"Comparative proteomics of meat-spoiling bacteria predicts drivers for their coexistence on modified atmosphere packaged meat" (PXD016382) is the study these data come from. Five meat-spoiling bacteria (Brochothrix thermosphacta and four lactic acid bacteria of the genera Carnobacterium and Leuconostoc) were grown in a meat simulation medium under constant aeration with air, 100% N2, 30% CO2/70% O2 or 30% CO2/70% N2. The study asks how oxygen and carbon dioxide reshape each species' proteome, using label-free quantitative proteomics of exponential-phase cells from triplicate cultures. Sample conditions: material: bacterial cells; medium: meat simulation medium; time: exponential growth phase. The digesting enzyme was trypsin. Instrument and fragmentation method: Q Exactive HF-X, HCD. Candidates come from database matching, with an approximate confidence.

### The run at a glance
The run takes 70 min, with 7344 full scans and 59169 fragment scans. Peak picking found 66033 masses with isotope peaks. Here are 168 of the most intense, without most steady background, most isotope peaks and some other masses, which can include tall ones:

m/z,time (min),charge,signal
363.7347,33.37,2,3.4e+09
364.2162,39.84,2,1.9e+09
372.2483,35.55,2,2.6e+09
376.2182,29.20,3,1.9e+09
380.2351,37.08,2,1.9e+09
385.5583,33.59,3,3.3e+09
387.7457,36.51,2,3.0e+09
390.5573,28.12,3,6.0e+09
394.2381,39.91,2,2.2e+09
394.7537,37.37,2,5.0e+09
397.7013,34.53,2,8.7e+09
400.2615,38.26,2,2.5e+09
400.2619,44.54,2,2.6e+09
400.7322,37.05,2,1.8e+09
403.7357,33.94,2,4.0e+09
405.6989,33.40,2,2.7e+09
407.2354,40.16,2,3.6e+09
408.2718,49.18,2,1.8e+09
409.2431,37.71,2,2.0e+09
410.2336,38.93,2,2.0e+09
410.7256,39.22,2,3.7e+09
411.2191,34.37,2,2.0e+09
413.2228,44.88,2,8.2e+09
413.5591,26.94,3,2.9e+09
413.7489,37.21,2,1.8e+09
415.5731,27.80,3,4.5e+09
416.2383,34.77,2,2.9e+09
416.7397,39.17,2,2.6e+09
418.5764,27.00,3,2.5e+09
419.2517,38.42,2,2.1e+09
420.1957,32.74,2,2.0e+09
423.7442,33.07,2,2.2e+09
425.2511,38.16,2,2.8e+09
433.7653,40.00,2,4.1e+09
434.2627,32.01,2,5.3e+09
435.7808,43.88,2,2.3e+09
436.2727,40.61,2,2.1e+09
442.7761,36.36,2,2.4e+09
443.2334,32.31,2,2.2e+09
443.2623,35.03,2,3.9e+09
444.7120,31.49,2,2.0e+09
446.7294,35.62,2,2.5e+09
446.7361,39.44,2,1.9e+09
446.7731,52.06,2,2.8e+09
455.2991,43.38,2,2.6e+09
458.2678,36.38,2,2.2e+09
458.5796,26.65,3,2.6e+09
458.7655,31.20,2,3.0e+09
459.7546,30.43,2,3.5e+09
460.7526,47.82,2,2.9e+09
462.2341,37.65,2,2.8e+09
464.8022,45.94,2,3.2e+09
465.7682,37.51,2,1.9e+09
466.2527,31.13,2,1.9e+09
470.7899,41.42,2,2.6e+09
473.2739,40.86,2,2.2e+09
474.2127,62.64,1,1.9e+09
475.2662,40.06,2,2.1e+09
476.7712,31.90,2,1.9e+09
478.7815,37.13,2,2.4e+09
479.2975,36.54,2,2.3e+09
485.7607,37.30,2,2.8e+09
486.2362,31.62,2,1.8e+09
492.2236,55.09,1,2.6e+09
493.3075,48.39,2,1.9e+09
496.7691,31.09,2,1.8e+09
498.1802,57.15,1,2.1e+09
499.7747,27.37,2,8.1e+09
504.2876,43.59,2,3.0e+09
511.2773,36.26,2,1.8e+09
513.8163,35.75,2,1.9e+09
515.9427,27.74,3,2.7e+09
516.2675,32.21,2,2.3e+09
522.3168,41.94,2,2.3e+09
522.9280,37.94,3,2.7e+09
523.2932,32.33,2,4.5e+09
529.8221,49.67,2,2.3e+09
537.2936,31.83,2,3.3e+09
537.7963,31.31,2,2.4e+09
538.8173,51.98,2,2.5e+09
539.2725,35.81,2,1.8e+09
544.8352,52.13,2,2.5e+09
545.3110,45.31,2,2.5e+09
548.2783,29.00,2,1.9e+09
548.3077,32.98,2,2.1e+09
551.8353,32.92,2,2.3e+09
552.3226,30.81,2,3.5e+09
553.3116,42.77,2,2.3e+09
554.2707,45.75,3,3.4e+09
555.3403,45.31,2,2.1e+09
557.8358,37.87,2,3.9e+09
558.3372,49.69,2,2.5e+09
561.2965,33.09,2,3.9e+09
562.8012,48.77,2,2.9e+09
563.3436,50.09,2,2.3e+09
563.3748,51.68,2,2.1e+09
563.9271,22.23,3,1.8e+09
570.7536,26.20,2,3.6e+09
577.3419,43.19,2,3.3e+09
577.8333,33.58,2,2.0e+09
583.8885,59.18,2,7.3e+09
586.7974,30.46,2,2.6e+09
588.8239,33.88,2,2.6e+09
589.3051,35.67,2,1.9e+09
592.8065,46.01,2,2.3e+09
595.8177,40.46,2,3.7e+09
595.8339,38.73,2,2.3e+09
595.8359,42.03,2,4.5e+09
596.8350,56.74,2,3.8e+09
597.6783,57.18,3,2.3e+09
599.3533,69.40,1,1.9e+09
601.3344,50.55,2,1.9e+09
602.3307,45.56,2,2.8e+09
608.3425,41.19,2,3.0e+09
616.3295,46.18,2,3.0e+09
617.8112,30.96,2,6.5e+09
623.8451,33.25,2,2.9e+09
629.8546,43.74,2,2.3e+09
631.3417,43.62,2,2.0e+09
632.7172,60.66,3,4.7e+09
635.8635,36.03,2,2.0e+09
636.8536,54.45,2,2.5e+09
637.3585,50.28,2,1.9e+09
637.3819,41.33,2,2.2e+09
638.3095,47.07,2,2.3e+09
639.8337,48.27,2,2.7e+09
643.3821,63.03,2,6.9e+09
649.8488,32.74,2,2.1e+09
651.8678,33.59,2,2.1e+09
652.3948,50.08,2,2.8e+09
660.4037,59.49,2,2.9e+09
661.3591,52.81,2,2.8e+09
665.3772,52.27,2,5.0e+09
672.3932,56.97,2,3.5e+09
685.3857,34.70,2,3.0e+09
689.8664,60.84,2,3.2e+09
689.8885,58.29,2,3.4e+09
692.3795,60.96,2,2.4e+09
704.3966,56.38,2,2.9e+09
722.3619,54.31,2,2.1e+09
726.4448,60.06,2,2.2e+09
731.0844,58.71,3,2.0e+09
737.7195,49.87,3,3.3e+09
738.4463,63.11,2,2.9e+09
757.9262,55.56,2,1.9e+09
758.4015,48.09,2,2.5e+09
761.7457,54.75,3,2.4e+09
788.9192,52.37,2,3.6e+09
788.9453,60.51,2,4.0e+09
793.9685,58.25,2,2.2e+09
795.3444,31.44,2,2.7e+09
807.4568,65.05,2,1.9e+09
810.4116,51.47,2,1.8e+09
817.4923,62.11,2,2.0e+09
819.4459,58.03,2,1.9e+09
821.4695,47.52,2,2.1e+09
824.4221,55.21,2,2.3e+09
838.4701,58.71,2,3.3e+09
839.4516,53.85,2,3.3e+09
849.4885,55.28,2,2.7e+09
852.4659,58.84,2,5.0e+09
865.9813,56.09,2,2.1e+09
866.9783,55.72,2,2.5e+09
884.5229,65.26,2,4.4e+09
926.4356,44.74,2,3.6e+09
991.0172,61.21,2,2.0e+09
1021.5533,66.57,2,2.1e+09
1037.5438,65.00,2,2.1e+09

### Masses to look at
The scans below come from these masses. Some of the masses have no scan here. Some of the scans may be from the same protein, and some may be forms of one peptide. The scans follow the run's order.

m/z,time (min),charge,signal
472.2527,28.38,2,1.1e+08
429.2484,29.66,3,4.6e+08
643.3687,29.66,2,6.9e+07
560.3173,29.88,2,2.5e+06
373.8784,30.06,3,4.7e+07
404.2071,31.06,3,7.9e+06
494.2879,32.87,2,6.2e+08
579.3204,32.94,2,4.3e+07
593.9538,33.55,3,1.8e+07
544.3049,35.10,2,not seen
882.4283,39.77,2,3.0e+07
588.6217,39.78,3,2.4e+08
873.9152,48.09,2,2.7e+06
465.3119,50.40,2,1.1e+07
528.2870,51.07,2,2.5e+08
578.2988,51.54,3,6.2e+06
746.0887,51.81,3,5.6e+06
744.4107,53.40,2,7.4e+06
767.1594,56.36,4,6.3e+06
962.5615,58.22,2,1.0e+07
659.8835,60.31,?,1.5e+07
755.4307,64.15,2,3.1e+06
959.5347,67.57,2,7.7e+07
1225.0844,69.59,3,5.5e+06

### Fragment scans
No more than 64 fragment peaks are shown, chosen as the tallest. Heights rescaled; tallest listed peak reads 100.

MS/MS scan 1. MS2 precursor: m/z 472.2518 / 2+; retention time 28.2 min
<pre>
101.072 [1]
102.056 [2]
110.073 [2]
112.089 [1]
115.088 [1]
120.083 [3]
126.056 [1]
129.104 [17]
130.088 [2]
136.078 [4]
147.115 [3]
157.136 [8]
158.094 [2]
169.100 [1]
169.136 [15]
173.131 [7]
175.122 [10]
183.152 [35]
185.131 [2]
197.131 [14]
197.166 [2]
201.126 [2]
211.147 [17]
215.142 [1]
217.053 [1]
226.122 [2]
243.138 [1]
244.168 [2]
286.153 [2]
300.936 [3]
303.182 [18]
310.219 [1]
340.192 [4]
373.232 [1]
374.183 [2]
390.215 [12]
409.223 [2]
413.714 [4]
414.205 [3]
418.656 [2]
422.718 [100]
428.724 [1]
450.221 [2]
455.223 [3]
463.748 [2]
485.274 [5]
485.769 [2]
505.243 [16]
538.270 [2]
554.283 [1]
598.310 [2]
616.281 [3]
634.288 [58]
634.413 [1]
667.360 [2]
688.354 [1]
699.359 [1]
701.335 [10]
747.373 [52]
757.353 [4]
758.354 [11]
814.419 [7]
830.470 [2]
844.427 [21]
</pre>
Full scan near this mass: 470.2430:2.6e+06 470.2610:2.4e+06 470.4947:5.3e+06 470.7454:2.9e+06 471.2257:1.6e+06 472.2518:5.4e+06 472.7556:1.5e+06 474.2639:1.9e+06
Candidate sequences:
1. VPLEDTNR	near certain
Peak identities: 102.056: E immonium | 112.089: R-NH3 immonium | 158.094: y1-NH3 | 169.136: a2 | 175.122: y1 | 183.152: int. PL-CO | 197.131: b2 | 211.147: int. PL | 215.142: int. LE-CO | 243.138: int. LE | 310.219: b3 | 340.192: int. PLE | 390.215: y3 | 413.714: y7-H2O²⁺ | 414.205: y7-NH3²⁺ | 422.718: y7²⁺ | 455.223: int. PLED | 505.243: y4 | 616.281: y5-H2O | 634.288: y5 | 747.373: y6 | 844.427: y7

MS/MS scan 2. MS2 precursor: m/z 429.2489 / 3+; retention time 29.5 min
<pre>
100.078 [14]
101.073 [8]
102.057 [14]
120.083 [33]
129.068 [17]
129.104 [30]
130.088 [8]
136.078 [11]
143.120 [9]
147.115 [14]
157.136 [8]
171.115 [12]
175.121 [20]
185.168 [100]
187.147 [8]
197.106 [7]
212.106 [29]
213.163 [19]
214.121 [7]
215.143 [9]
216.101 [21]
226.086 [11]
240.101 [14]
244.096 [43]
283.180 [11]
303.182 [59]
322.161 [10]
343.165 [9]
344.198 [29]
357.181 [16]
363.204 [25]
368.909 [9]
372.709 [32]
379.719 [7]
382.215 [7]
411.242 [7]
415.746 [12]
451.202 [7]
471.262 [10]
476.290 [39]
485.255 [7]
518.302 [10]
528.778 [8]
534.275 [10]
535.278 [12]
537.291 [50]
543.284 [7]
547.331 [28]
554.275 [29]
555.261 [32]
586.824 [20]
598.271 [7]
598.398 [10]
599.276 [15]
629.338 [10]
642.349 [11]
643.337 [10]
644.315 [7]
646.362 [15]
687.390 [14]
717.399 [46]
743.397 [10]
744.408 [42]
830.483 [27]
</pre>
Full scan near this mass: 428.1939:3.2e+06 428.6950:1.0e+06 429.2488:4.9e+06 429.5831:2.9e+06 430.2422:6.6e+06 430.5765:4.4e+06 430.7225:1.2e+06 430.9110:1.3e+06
Candidate sequences:
1. LVNELAQENKK	near certain
Peak identities: 101.073: Q immonium | 102.057: E immonium | 129.104: y1-H2O | 130.088: y1-NH3 | 147.115: y1 | 185.168: a2 | 213.163: b2 | 343.165: int. VNE | 357.181: int. NEL | 415.746: y7²⁺ | 471.262: y8-H2O²⁺ | 518.302: y4 | 528.778: y9-NH3²⁺ | 537.291: y9²⁺ | 586.824: y10²⁺ | 629.338: y5-NH3 | 646.362: y5 | 717.399: y6 | 830.483: y7

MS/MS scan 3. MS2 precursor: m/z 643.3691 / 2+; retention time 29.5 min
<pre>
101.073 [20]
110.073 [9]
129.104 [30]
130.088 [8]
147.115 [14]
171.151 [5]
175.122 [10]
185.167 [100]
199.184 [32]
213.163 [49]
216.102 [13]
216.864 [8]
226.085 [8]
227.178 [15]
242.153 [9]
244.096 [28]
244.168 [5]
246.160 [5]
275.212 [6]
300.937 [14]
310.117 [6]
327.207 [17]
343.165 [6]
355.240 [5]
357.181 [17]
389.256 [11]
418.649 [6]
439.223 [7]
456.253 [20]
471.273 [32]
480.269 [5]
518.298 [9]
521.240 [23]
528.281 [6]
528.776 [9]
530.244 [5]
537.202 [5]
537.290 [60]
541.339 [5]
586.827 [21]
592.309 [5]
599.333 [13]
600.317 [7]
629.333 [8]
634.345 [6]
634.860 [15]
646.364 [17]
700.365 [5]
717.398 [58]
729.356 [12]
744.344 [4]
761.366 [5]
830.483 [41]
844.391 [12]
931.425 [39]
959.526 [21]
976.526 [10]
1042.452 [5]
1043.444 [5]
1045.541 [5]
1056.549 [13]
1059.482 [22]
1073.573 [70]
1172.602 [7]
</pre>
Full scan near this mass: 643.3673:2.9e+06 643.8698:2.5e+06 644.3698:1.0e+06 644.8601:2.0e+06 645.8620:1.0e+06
Same neutral mass as scan 2, in a different charge state and at about the same time. The peaks in common include that scan's b2, y1, y4, y5, y6, y7, y9²⁺ and y10²⁺.
Candidate sequences:
1. LVNELAQENKK	near certain
Peak identities: 101.073: Q immonium | 129.104: y1-H2O | 130.088: y1-NH3 | 147.115: y1 | 185.167: a2 | 213.163: b2 | 216.102: int. NE-CO | 226.085: int. NE-H2O | 244.096: int. NE | 275.212: y2 | 327.207: b3 | 343.165: int. VNE | 357.181: int. NEL | 389.256: y3 | 439.223: b4-NH3 | 456.253: b4 | 480.269: y8²⁺ | 518.298: y4 | 528.281: y9-H2O²⁺ | 528.776: y9-NH3²⁺ | 537.290: y9²⁺ | 586.827: y10²⁺ | 629.333: y5-NH3 | 634.860: precursor-NH3²⁺ | 646.364: y5 | 717.398: y6 | 830.483: y7 | 959.526: y8 | 1056.549: y9-NH3 | 1073.573: y9

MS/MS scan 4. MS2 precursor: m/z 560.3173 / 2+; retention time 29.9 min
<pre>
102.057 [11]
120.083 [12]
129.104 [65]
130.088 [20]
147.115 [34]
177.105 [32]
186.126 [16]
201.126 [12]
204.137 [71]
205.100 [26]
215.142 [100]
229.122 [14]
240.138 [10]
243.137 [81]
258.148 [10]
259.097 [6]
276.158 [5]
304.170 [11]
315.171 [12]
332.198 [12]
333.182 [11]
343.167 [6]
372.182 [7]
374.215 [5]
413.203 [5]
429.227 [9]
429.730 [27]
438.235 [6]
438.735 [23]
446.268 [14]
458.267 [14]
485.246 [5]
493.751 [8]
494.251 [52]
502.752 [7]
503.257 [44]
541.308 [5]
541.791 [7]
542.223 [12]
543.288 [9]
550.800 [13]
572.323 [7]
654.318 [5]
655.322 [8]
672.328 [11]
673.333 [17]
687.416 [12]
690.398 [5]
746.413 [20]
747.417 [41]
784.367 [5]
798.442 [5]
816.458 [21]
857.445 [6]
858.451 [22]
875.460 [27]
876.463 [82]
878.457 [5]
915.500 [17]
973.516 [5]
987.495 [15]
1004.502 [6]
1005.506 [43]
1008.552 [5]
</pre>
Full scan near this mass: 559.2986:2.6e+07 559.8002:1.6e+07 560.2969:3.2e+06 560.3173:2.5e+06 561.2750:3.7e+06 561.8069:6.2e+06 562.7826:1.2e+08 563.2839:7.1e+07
Candidate sequences:
1. GFVEKPSVEK	very likely
Peak identities: 102.057: E immonium | 120.083: F immonium | 129.104: y1-H2O | 130.088: y1-NH3 | 147.115: y1 | 177.105: a2 | 205.100: b2 | 258.148: y2-H2O | 276.158: y2 | 304.170: b3 | 458.267: y8²⁺ | 541.308: y5-H2O | 687.416: y6 | 798.442: y7-H2O | 816.458: y7 | 973.516: b9

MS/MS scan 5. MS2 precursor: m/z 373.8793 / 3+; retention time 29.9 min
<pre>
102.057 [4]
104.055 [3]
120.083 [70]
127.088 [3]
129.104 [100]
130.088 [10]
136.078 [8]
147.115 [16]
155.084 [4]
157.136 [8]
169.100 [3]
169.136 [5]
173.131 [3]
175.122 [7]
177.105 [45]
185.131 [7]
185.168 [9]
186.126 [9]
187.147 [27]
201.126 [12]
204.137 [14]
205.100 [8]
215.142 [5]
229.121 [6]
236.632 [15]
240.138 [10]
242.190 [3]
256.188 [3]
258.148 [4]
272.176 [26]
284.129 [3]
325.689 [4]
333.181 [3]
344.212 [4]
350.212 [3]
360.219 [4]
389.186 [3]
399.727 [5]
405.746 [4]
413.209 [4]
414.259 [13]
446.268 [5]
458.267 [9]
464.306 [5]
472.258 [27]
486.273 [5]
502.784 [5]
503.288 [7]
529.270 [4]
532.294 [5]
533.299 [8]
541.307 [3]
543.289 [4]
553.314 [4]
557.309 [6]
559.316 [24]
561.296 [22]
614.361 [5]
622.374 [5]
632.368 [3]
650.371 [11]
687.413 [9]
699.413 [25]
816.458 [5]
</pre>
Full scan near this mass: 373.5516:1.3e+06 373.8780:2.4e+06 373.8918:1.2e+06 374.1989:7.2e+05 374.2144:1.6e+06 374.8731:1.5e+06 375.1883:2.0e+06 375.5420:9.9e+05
Same neutral mass as scan 4, at another charge and at about the same time. Recurring here: that scan's b2, y1, y6, y7 and y8²⁺.
Candidate sequences:
1. GFVEKPSVEK	near certain
Peak identities: 102.057: E immonium | 120.083: F immonium | 129.104: y1-H2O | 130.088: y1-NH3 | 147.115: y1 | 177.105: a2 | 205.100: b2 | 258.148: y2-H2O | 344.212: y6²⁺ | 399.727: y7-H2O²⁺ | 413.209: int. PSVE | 458.267: y8²⁺ | 541.307: y5-H2O | 559.316: y5 | 687.413: y6 | 816.458: y7

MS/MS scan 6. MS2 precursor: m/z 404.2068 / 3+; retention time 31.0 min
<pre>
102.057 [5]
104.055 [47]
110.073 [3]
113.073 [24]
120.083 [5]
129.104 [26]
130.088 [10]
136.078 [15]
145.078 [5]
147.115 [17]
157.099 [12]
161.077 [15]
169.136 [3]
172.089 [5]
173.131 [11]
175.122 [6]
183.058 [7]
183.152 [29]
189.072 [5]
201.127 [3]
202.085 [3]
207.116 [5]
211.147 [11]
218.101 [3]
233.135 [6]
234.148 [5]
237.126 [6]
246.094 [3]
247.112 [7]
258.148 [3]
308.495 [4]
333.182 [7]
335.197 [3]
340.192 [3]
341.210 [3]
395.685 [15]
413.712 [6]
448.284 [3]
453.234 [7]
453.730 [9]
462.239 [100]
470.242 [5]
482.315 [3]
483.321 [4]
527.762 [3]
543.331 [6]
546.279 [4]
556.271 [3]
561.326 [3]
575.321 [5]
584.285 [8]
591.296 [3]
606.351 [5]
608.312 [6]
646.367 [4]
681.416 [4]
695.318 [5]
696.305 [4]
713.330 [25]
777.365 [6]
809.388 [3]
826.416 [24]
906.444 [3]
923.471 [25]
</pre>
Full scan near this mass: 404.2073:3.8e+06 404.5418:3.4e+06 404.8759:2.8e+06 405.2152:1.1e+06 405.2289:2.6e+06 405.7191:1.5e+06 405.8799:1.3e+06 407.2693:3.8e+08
Candidate sequences:
1. VGMPLENHGEK	near certain
Peak identities: 102.057: E immonium | 104.055: M immonium | 110.073: H immonium | 129.104: a2 | 130.088: y1-NH3 | 147.115: y1 | 157.099: b2 | 161.077: int. GM-CO | 183.152: int. PL-CO | 189.072: int. GM | 211.147: int. PL | 258.148: y2-H2O | 308.495: y8³⁺ | 333.182: y3 | 340.192: int. PLE | 413.712: y7²⁺ | 453.234: y8-H2O²⁺ | 453.730: y8-NH3²⁺ | 462.239: y8²⁺ | 470.242: y4 | 527.762: y9²⁺ | 556.271: y10²⁺ | 584.285: y5 | 591.296: int. PLENH | 695.318: y6-H2O | 696.305: y6-NH3 | 713.330: y6 | 809.388: y7-NH3 | 826.416: y7 | 906.444: y8-NH3 | 923.471: y8

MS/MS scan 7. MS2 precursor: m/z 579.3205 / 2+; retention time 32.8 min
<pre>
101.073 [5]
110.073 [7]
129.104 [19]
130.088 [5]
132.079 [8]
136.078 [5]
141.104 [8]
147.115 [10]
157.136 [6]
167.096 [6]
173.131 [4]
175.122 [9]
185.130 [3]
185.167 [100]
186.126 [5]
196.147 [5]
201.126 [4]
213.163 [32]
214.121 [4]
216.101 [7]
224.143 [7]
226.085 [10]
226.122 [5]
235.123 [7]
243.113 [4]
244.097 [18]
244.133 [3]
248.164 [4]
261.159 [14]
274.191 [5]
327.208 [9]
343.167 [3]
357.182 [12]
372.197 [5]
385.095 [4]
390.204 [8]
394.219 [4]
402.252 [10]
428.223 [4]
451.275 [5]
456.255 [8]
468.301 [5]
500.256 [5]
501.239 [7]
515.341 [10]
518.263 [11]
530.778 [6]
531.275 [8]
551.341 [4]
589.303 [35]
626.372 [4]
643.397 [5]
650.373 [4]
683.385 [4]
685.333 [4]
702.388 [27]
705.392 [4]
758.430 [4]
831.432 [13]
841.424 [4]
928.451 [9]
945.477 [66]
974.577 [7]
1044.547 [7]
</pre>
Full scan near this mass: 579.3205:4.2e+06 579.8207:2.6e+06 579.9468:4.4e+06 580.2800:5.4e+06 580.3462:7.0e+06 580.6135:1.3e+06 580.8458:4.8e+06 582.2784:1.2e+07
Relative to scan 3, this peptide measures about 128.10 Da lighter. Shared peaks include scan 3's b2, b3, b4 and y1. Moved by the same mass: scan 3's y3 to 261.159 (y2 here), y4 to 390.204 (y3 here), y5 to 518.263 (y4 here), y6 to 589.303 (y5 here), y7 to 702.388 (y6 here).
Candidate sequences:
1. LVNELAQENK	near certain
Peak identities: 101.073: Q immonium | 129.104: y1-H2O | 130.088: y1-NH3 | 147.115: y1 | 157.136: int. LA-CO | 185.130: int. LA | 185.167: a2 | 186.126: int. VN-CO | 213.163: b2 | 214.121: int. VN | 216.101: int. NE-CO | 226.085: int. NE-H2O | 244.097: int. NE | 244.133: y2-NH3 | 261.159: y2 | 327.208: b3 | 343.167: int. VNE | 357.182: int. NEL | 372.197: y3-H2O | 390.204: y3 | 428.223: int. NELA | 456.255: b4 | 500.256: y4-H2O | 501.239: y4-NH3 | 518.263: y4 | 589.303: y5 | 702.388: y6 | 831.432: y7 | 928.451: y8-NH3 | 945.477: y8 | 1044.547: y9

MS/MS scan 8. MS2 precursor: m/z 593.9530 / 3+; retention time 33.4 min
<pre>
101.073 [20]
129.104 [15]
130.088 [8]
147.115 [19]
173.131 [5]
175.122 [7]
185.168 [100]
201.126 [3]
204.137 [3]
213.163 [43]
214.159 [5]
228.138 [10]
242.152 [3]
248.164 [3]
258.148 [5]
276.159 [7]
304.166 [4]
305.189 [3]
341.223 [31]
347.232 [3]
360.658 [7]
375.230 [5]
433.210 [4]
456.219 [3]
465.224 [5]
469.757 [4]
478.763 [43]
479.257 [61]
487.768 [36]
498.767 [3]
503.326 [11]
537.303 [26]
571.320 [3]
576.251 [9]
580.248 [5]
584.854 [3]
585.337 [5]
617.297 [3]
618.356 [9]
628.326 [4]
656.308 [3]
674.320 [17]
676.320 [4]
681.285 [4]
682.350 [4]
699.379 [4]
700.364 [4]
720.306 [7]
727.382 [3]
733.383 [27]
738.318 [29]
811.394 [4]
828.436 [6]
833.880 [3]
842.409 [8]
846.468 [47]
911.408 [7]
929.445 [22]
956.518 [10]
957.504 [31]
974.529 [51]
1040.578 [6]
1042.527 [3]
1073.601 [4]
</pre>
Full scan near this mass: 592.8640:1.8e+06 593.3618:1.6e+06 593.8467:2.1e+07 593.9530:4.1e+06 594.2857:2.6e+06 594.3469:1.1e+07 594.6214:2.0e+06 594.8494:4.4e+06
Candidate sequences:
1. LNDRVEDSIGTM(+15.99)EER	near certain
Peak identities: 175.122: y1 | 228.138: b2 | 304.166: y2 | 360.658: y6-H2O²⁺ | 433.210: y3 | 456.219: b8-H2O²⁺ | 465.224: b8²⁺ | 580.248: y4 | 617.297: y5-CH4SO | 674.320: b12²⁺ | 720.306: y6-H2O | 727.382: b6 | 738.318: y6 | 833.880: y14²⁺ | 842.409: b7 | 929.445: b8 | 1042.527: b9
Probable co-eluting peptide: LVQLDDKVEK (2+), giving 147.115: y1 | 213.163: b2 | 276.159: y2 | 341.223: b3 | 375.230: y3 | 503.326: y4 | 618.356: y5 | 733.383: y6 | 846.468: y7 | 974.529: y8 | 1040.578: b9 | 1073.601: y9

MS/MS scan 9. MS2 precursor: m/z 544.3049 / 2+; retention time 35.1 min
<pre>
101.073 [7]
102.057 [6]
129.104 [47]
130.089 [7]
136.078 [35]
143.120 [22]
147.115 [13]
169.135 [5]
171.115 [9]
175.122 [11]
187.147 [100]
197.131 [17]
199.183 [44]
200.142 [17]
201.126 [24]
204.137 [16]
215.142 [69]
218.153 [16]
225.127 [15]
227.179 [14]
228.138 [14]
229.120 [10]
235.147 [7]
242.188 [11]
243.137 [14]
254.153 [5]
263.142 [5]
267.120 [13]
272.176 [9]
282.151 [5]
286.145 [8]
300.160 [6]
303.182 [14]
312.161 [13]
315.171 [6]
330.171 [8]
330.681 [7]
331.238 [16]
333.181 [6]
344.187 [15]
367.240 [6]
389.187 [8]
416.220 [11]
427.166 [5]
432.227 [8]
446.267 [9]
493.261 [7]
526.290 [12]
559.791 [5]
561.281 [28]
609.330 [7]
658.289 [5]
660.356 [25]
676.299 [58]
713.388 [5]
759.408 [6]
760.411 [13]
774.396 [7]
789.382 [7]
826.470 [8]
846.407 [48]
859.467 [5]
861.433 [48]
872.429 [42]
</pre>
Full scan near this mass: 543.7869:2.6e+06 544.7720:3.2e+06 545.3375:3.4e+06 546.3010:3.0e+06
Candidate sequences:
1. IISNPYQPR	near certain
Peak identities: 101.073: Q immonium | 136.078: Y immonium | 175.122: y1 | 199.183: a2 | 227.179: b2 | 272.176: y2 | 282.151: y4²⁺ | 330.681: y5²⁺ | 660.356: y5 | 774.396: y6 | 861.433: y7

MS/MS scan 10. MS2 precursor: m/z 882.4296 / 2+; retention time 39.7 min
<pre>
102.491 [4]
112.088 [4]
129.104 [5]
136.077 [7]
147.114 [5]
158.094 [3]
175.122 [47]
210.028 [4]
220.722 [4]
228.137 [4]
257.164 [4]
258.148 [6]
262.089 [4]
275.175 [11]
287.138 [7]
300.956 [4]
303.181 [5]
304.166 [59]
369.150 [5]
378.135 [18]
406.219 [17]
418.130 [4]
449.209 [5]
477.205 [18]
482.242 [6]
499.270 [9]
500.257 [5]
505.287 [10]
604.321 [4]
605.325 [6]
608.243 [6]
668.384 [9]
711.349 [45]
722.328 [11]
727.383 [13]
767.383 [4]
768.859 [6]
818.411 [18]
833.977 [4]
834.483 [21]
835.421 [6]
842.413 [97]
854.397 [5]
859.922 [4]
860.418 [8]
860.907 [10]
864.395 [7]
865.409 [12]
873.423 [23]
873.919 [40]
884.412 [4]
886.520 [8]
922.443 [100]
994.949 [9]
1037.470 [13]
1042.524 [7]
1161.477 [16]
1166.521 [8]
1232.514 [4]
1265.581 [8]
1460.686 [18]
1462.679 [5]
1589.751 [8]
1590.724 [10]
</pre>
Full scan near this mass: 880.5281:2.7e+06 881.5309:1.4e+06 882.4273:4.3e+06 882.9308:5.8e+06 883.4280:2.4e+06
Compared with scan 8, this peptide measures about 15.99 Da lighter. Shared peaks include that scan's b2, b6, b7, b9, y1 and y2. Moved by the same mass: that scan's y6 to 722.328.
Candidate sequences:
1. LNDRVEDSIGTMEER	near certain
Peak identities: 112.088: R-NH3 immonium | 158.094: y1-NH3 | 175.122: y1 | 228.137: b2 | 258.148: int. SIG | 287.138: y2-NH3 | 304.166: y2 | 482.242: b4-NH3 | 499.270: b4 | 711.349: y12²⁺ | 722.328: y6 | 727.383: b6 | 768.859: y13²⁺ | 842.413: b7 | 873.423: precursor-H2O²⁺ | 873.919: precursor-NH3²⁺ | 922.443: y8 | 1037.470: y9 | 1042.524: b9 | 1166.521: y10 | 1265.581: y11 | 1460.686: b13

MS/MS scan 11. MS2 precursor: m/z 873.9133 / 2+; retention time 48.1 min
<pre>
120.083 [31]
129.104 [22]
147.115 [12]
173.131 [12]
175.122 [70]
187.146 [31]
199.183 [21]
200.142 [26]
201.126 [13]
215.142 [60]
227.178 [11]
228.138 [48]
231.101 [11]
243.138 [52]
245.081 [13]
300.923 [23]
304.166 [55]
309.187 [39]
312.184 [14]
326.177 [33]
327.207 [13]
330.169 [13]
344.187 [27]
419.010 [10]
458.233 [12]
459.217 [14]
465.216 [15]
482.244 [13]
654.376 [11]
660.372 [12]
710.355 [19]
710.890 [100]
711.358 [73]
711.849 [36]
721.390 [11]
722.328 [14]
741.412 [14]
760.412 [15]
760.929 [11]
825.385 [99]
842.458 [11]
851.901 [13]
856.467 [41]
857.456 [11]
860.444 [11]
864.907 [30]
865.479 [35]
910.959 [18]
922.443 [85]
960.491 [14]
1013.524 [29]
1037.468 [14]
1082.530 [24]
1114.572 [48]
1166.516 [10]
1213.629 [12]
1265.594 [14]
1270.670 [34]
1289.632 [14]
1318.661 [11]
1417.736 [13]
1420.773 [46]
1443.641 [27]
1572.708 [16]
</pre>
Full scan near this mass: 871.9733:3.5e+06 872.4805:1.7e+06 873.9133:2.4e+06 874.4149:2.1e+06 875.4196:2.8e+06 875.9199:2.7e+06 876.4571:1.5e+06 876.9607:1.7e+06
Compared with scan 10, the neutral mass is about 17.03 Da lighter. The peaks in common include scan 10's y1, y2, y8, y9, y10, y11 and y12²⁺. Moved by the same mass: scan 10's b4 to 482.244, b6 to 710.355, b7 to 825.385.
Candidate sequences:
1. LN(-17.03)DRVEDSIGTMEER	likely
Peak identities: 175.122: y1 | 304.166: y2 | 465.216: b4-NH3 | 482.244: b4 | 710.355: b6 | 711.358: y12²⁺ | 722.328: b13²⁺ | 825.385: b7 | 864.907: precursor-H2O²⁺ | 922.443: y8 | 1037.468: y9 | 1082.530: b10 | 1166.516: y10 | 1265.594: y11 | 1572.708: b14

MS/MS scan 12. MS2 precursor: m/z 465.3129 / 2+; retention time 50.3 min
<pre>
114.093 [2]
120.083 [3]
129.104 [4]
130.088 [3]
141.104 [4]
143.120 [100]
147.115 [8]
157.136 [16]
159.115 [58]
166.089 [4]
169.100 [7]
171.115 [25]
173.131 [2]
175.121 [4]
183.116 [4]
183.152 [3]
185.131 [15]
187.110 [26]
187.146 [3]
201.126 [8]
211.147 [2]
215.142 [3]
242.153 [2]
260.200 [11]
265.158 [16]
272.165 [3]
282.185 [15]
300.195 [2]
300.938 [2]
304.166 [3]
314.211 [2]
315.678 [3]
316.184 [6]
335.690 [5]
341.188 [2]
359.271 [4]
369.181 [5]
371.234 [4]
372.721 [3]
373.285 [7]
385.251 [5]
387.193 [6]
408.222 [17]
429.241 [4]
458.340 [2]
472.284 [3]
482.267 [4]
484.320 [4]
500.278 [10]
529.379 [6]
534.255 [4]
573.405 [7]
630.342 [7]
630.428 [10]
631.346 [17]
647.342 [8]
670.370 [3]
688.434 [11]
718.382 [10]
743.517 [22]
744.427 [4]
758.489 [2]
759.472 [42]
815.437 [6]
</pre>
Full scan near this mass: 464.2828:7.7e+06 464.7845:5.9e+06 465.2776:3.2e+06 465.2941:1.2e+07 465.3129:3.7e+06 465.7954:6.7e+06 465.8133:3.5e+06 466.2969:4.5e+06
Candidate sequences:
1. SVLTAVVLK	near certain
Peak identities: 129.104: y1-H2O | 130.088: y1-NH3 | 147.115: y1 | 159.115: a2 | 169.100: b2-H2O | 187.110: b2 | 260.200: y2 | 272.165: int. TAV | 282.185: b3-H2O | 300.195: b3 | 314.211: int. VLT | 359.271: y3 | 371.234: int. TAVV | 385.251: int. VLTA | 458.340: y4 | 472.284: b5 | 529.379: y5 | 630.428: y6 | 743.517: y7

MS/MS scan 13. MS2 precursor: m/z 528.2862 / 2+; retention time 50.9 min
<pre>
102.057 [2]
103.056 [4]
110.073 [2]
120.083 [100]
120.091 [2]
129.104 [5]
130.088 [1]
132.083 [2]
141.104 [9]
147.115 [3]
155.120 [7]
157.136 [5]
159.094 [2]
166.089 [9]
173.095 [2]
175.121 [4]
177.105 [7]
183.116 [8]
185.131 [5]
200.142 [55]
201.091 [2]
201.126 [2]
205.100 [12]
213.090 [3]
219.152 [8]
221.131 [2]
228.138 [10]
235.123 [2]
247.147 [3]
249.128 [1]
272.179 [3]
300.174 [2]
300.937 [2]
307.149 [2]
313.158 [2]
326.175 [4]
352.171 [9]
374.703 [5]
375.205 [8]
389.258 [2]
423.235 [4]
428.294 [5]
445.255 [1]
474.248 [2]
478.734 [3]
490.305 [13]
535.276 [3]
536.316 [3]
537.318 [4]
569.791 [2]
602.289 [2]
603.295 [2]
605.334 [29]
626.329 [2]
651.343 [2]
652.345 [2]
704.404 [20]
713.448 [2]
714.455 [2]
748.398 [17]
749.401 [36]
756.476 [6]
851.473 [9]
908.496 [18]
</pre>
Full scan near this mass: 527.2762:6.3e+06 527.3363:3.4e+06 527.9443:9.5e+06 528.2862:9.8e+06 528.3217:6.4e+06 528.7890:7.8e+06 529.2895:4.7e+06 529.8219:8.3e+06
Candidate sequences:
1. FGFVDTTLR	near certain
Peak identities: 120.083: F immonium | 175.121: y1 | 177.105: a2 | 205.100: b2 | 219.152: int. FV-CO | 247.147: int. FV | 352.171: b3 | 389.258: y3 | 490.305: y4 | 605.334: y5 | 704.404: y6 | 851.473: y7 | 908.496: y8

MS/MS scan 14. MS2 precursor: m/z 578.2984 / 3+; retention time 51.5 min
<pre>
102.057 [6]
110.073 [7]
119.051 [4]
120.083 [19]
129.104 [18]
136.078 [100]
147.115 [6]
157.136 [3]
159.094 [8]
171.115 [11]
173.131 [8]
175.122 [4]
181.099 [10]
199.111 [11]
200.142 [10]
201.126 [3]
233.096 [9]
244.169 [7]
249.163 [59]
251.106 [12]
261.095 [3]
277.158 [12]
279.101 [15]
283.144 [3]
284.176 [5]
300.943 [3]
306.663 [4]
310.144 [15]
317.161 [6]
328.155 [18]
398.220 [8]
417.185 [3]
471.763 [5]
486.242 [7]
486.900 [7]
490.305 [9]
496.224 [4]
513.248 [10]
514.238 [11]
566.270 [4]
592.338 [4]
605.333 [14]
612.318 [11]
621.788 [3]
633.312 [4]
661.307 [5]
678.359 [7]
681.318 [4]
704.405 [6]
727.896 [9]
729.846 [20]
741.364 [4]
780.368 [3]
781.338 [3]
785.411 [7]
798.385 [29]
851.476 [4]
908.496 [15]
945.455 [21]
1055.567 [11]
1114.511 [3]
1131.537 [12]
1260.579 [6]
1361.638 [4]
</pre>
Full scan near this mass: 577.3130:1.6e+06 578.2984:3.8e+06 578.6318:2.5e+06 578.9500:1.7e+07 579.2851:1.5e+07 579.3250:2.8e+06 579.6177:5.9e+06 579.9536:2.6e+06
Against scan 13, the neutral mass is about 677.32 Da heavier. Recurring here: that scan's y1, y4, y5, y6, y7 and y8.
Candidate sequences:
1. YDVGDKFGFVDTTLR	near certain
Peak identities: 120.083: F immonium | 136.078: Y immonium | 175.122: y1 | 251.106: a2 | 279.101: b2 | 417.185: b4-H2O | 490.305: y4 | 592.338: y10²⁺ | 605.333: y5 | 678.359: y12²⁺ | 704.405: y6 | 727.896: y13²⁺ | 785.411: y14²⁺ | 851.476: y7 | 908.496: y8 | 1055.567: y9
Probable co-eluting peptide: IYPTEWFGEVDNHK (3+), giving 147.115: y1 | 277.158: b2 | 284.176: y2 | 398.220: y3 | 513.248: y4 | 612.318: y5 | 741.364: y6 | 798.385: y7 | 945.455: y8 | 1131.537: y9 | 1260.579: y10 | 1361.638: y11

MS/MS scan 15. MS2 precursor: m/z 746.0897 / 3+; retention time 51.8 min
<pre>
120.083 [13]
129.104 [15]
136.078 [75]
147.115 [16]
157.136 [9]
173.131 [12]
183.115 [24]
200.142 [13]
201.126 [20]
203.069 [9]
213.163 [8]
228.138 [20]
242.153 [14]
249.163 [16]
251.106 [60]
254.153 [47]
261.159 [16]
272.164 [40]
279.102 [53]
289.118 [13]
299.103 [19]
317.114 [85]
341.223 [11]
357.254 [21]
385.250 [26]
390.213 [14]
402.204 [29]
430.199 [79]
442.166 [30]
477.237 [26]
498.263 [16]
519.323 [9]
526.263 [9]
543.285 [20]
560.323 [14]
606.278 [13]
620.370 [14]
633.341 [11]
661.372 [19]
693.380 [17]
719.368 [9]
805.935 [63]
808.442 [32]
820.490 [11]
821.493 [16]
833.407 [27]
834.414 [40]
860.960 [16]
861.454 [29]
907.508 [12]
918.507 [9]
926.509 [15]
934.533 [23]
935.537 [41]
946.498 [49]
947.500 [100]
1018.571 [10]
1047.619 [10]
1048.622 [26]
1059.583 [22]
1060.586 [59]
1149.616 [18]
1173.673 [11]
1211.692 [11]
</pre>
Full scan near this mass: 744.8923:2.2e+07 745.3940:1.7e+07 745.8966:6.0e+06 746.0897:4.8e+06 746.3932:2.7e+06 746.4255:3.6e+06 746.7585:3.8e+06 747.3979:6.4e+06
Candidate sequences:
1. ISAILQPQHVNQVFTGIGASR	near certain
Peak identities: 120.083: F immonium | 173.131: a2 | 183.115: b2-H2O | 201.126: b2 | 228.138: int. GIG | 242.153: int. IGA | 254.153: b3-H2O | 272.164: b3 | 357.254: a4 | 385.250: b4 | 390.213: y4 | 560.323: y6 | 661.372: y7 | 693.380: y13²⁺ | 805.935: y15²⁺ | 808.442: y8 | 860.960: y16-H2O²⁺ | 861.454: y16-NH3²⁺ | 907.508: y9 | 926.509: y17²⁺ | 1018.571: y19²⁺ | 1149.616: y11

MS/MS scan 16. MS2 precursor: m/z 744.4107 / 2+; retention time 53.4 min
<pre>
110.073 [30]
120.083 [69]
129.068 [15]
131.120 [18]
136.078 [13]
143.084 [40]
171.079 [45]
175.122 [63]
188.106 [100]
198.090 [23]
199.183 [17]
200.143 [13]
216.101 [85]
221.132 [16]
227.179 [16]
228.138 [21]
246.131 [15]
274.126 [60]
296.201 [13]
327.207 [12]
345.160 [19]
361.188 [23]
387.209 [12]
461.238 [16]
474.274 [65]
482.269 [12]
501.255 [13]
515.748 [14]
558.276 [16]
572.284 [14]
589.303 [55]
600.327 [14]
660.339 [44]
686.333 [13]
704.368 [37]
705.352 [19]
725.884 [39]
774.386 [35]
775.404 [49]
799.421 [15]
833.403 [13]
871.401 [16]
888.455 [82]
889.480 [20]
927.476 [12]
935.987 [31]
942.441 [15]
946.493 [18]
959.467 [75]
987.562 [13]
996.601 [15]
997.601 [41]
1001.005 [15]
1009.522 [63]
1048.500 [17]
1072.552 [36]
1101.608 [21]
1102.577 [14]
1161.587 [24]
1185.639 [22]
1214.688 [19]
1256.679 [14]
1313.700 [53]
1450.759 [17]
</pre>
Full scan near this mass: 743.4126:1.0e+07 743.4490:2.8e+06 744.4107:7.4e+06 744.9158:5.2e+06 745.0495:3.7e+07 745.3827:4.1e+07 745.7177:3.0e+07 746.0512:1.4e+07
Candidate sequences:
1. LC(+57.02)LNVLAGSVENAK	very likely
Peak identities: 200.143: y2-H2O | 246.131: a2 | 274.126: b2 | 387.209: b3 | 461.238: y4 | 501.255: b4 | 600.327: b5 | 704.368: y7 | 775.404: y8 | 987.562: y10 | 1101.608: y11 | 1214.688: y12
Probable co-eluting peptide: NTFGSYLHGALLANNADLADR (3+), giving 175.122: y1 | 216.101: b2 | 361.188: y3 | 474.274: y4 | 589.303: y5 | 660.339: y6 | 774.386: y7 | 959.467: y9 | 1048.500: b10 | 1072.552: y10 | 1161.587: b11 | 1185.639: y11 | 1256.679: y12 | 1313.700: y13 | 1450.759: y14

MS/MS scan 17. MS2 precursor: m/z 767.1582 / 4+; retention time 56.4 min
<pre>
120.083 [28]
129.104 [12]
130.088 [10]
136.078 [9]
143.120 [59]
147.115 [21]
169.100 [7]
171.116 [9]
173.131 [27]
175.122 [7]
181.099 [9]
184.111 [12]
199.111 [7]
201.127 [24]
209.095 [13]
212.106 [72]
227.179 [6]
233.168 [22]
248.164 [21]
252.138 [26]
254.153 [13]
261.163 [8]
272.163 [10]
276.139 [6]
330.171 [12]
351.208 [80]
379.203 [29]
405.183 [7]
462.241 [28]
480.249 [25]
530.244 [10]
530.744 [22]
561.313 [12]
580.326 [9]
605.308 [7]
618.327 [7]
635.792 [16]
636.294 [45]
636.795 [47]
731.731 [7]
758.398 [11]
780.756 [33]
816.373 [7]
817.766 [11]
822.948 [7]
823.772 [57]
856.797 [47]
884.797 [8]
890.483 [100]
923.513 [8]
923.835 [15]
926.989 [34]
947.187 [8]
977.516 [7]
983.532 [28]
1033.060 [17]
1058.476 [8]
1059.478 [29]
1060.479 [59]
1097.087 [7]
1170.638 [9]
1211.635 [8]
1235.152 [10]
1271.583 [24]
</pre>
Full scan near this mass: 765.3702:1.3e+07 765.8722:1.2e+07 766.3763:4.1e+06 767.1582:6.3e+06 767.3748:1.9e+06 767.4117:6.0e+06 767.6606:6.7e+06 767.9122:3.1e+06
Candidate sequences:
1. EPAVTVEFQVLHAQEVEAELREEAITK	very likely
Peak identities: 120.083: F immonium | 129.104: y1-H2O | 130.088: y1-NH3 | 147.115: y1 | 199.111: a2 | 209.095: b2-H2O | 248.164: y2 | 272.163: y5-H2O²⁺ | 330.171: int. TVE | 379.203: b4-H2O | 405.183: int. EFQ | 480.249: b5-H2O | 580.326: y10²⁺ | 618.327: y16³⁺ | 731.731: y19³⁺ | 780.756: y20³⁺ | 823.772: y21³⁺ | 856.797: y22³⁺ | 890.483: y23³⁺ | 926.989: y16²⁺ | 947.187: y25³⁺ | 983.532: y17²⁺ | 1033.060: y18²⁺ | 1097.087: y19²⁺ | 1170.638: y20²⁺ | 1235.152: y21²⁺

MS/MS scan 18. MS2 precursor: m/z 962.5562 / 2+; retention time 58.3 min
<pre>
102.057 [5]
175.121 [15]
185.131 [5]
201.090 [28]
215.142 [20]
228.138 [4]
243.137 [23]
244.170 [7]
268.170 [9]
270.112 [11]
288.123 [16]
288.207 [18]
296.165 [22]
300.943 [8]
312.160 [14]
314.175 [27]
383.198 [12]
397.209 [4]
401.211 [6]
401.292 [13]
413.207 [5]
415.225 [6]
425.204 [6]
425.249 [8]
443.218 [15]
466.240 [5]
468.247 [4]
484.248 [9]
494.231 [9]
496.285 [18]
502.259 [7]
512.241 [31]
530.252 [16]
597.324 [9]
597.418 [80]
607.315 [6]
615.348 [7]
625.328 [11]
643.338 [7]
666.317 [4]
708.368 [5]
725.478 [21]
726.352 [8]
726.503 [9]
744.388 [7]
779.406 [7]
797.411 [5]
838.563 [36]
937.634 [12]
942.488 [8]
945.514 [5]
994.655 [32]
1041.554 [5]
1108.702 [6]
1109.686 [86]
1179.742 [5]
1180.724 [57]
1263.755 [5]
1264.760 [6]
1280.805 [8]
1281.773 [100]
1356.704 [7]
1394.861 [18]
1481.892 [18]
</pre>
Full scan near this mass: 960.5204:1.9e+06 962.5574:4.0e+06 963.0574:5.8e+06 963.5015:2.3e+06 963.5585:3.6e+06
Candidate sequences:
1. ELAESITAN(+0.98)GVLQPVILR	near certain
Peak identities: 102.057: a1 | 175.121: y1 | 185.131: int. LA | 201.090: int. AE | 215.142: a2 | 243.137: b2 | 270.112: int. AES-H2O | 288.123: int. AES | 288.207: y2 | 296.165: b3-H2O | 314.175: b3 | 401.211: int. LAES | 401.292: y3 | 415.225: a4 | 425.204: b4-H2O | 443.218: b4 | 502.259: a5 | 512.241: b5-H2O | 530.252: b5 | 597.418: y5 | 615.348: a6 | 625.328: b6-H2O | 643.338: b6 | 725.478: y6 | 744.388: b7 | 797.411: b8-H2O | 838.563: y7 | 937.634: y8 | 994.655: y9 | 1109.686: y10 | 1180.724: y11 | 1263.755: y12-H2O | 1264.760: y12-H2O+i | 1281.773: y12 | 1394.861: y13 | 1481.892: y14

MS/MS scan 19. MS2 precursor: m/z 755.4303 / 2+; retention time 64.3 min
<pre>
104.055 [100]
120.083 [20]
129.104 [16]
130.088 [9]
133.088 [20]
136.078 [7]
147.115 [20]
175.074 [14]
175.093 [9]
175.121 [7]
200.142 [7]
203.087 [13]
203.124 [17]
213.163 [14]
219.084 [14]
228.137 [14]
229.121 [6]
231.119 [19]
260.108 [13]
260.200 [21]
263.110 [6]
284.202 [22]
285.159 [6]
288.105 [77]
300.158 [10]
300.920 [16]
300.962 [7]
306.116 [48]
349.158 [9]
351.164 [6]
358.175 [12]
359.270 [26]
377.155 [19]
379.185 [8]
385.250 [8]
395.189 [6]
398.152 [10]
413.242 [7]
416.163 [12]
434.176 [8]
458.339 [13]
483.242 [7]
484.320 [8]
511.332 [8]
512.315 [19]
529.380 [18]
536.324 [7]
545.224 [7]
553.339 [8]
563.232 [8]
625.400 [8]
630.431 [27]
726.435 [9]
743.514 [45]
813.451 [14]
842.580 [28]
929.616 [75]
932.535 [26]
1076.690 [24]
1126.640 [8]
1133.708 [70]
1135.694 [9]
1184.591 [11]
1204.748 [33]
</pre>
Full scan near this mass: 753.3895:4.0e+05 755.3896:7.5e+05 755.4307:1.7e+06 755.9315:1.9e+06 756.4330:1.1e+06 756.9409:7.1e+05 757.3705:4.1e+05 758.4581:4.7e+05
Compared with scan 12, the neutral mass is about 580.23 Da heavier. Recurring here: scan 12's y1, y2, y3, y4, y5, y6 and y7.
Candidate sequences:
1. SSMAGFSVLTAVVLK	near certain
Peak identities: 104.055: M immonium | 120.083: F immonium | 129.104: y1-H2O | 130.088: y1-NH3 | 147.115: y1 | 175.074: b2 | 175.093: int. MA-CO | 203.087: int. MA | 213.163: int. VL | 219.084: int. SM | 260.108: int. MAG | 260.200: y2 | 288.105: b3-H2O | 306.116: b3 | 349.158: a4 | 359.270: y3 | 377.155: b4 | 385.250: int. VLTA | 416.163: b5-H2O | 434.176: b5 | 458.339: y4 | 529.380: y5 | 563.232: b6-H2O | 630.431: y6 | 743.514: y7 | 842.580: y8 | 929.616: y9 | 1076.690: y10 | 1133.708: y11 | 1204.748: y12

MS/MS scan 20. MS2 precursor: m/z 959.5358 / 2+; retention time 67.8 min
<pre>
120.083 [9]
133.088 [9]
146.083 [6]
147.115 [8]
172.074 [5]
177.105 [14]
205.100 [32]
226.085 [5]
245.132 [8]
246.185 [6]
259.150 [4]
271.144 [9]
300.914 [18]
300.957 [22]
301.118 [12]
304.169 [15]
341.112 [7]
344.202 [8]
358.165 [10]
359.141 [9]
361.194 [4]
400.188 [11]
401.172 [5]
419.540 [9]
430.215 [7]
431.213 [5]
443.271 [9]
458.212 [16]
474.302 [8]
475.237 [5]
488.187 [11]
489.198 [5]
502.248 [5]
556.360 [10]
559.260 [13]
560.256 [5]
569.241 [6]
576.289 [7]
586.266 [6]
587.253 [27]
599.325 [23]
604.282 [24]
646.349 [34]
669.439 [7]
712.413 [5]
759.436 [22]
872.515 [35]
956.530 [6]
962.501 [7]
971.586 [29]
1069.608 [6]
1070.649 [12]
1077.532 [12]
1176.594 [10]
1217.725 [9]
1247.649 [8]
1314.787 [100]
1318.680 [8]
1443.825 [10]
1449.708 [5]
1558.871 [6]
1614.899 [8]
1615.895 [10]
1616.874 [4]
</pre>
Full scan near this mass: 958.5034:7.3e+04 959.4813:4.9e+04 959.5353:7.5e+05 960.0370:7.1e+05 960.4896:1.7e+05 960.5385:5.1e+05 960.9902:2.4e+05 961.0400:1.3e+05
Candidate sequences:
1. GFVGNEPFVVLLGDDIVK	near certain
Peak identities: 120.083: F immonium | 147.115: y1 | 172.074: int. GN | 177.105: a2 | 205.100: b2 | 245.132: int. PF | 246.185: y2 | 271.144: int. VGN | 301.118: int. GNE | 304.169: b3 | 344.202: int. PFV | 361.194: b4 | 400.188: int. VGNE | 401.172: int. LGDD | 443.271: int. PFVV | 458.212: b5-NH3 | 474.302: y4 | 475.237: b5 | 556.360: int. PFVVL | 576.289: a6 | 586.266: b6-H2O | 587.253: b6-NH3 | 604.282: b6 | 646.349: y6 | 669.439: int. PFVVLL | 759.436: y7 | 872.515: y8 | 971.586: y9 | 1217.725: y11 | 1314.787: y12 | 1443.825: y13 | 1614.899: y15 | 1615.895: y15+i

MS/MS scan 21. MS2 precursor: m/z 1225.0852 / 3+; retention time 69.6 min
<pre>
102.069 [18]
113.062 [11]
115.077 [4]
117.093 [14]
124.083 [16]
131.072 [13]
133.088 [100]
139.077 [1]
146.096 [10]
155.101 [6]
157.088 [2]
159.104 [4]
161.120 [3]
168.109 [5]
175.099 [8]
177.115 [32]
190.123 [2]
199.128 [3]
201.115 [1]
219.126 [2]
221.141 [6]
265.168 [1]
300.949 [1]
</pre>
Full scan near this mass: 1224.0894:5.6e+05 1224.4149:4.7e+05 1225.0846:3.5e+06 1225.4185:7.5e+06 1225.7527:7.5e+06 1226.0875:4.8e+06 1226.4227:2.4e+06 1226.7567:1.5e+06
Candidate sequences: no confident match

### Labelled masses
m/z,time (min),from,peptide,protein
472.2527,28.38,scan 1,VPLEDTNR,galU
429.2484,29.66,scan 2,LVNELAQENKK,galU
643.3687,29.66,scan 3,LVNELAQENKK,galU
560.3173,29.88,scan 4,GFVEKPSVEK,galU
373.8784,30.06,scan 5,GFVEKPSVEK,galU
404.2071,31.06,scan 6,VGMPLENHGEK,N-acetylmuramoyl-L-alanine amidase (A0A291KEC5)
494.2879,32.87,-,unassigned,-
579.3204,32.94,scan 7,LVNELAQENK,galU
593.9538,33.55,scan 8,LNDRVEDSIGTM(+15.99)EER,DUF1269 domain-containing protein (A0A1D2KAT2)
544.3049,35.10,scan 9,IISNPYQPR,parB
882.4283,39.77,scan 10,LNDRVEDSIGTMEER,DUF1269 domain-containing protein (A0A1D2KAT2)
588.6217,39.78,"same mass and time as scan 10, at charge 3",LNDRVEDSIGTMEER,DUF1269 domain-containing protein (A0A1D2KAT2)
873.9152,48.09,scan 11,LN(-17.03)DRVEDSIGTMEER (uncertain),"DUF1269 domain-containing protein (A0A1D2KAT2), if the peptide is right"
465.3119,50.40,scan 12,SVLTAVVLK,DUF1269 domain-containing protein (A0A1D2KAT2)
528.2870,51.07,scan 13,FGFVDTTLR,galU
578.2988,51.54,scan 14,YDVGDKFGFVDTTLR,galU
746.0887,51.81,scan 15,ISAILQPQHVNQVFTGIGASR,dgaF
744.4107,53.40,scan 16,LC(+57.02)LNVLAGSVENAK,dgaF
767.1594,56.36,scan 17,EPAVTVEFQVLHAQEVEAELREEAITK,DUF1269 domain-containing protein (A0A1D2KAT2)
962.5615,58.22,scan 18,ELAESITAN(+0.98)GVLQPVILR,parB
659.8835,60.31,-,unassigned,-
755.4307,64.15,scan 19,SSMAGFSVLTAVVLK,DUF1269 domain-containing protein (A0A1D2KAT2)
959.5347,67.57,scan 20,GFVGNEPFVVLLGDDIVK,galU
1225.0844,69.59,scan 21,unassigned,-

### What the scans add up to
- Scans 1, 2, 3, 4, 5, 7, 13, 14 and 20: 7 peptides of UTP--glucose-1-phosphate uridylyltransferase (galU, A0A1D2LPG8). These scans cover residues 117-134, 160-167, 186-195, 252-266 and 281-291 of its 291 residues.
- Scans 8, 10, 12, 17 and 19: 4 peptides of DUF1269 domain-containing protein (BTBSAS_230019, A0A1D2KAT2). These scans cover residues 24-38, 140-166 and 175-189 of its 196 residues. Scan 11 may belong here too.
- Scans 9 and 18: 2 peptides of Chromosome partitioning protein ParB (parB, A0A1D2LMS2). These scans cover residues 32-40 and 50-67 of its 285 residues.
- Scans 15 and 16: 2 peptides of 2-dehydro-3-deoxy-phosphogluconate aldolase (dgaF, A0A1D2LSL6). These scans cover residues 12-25 and 83-103 of its 246 residues.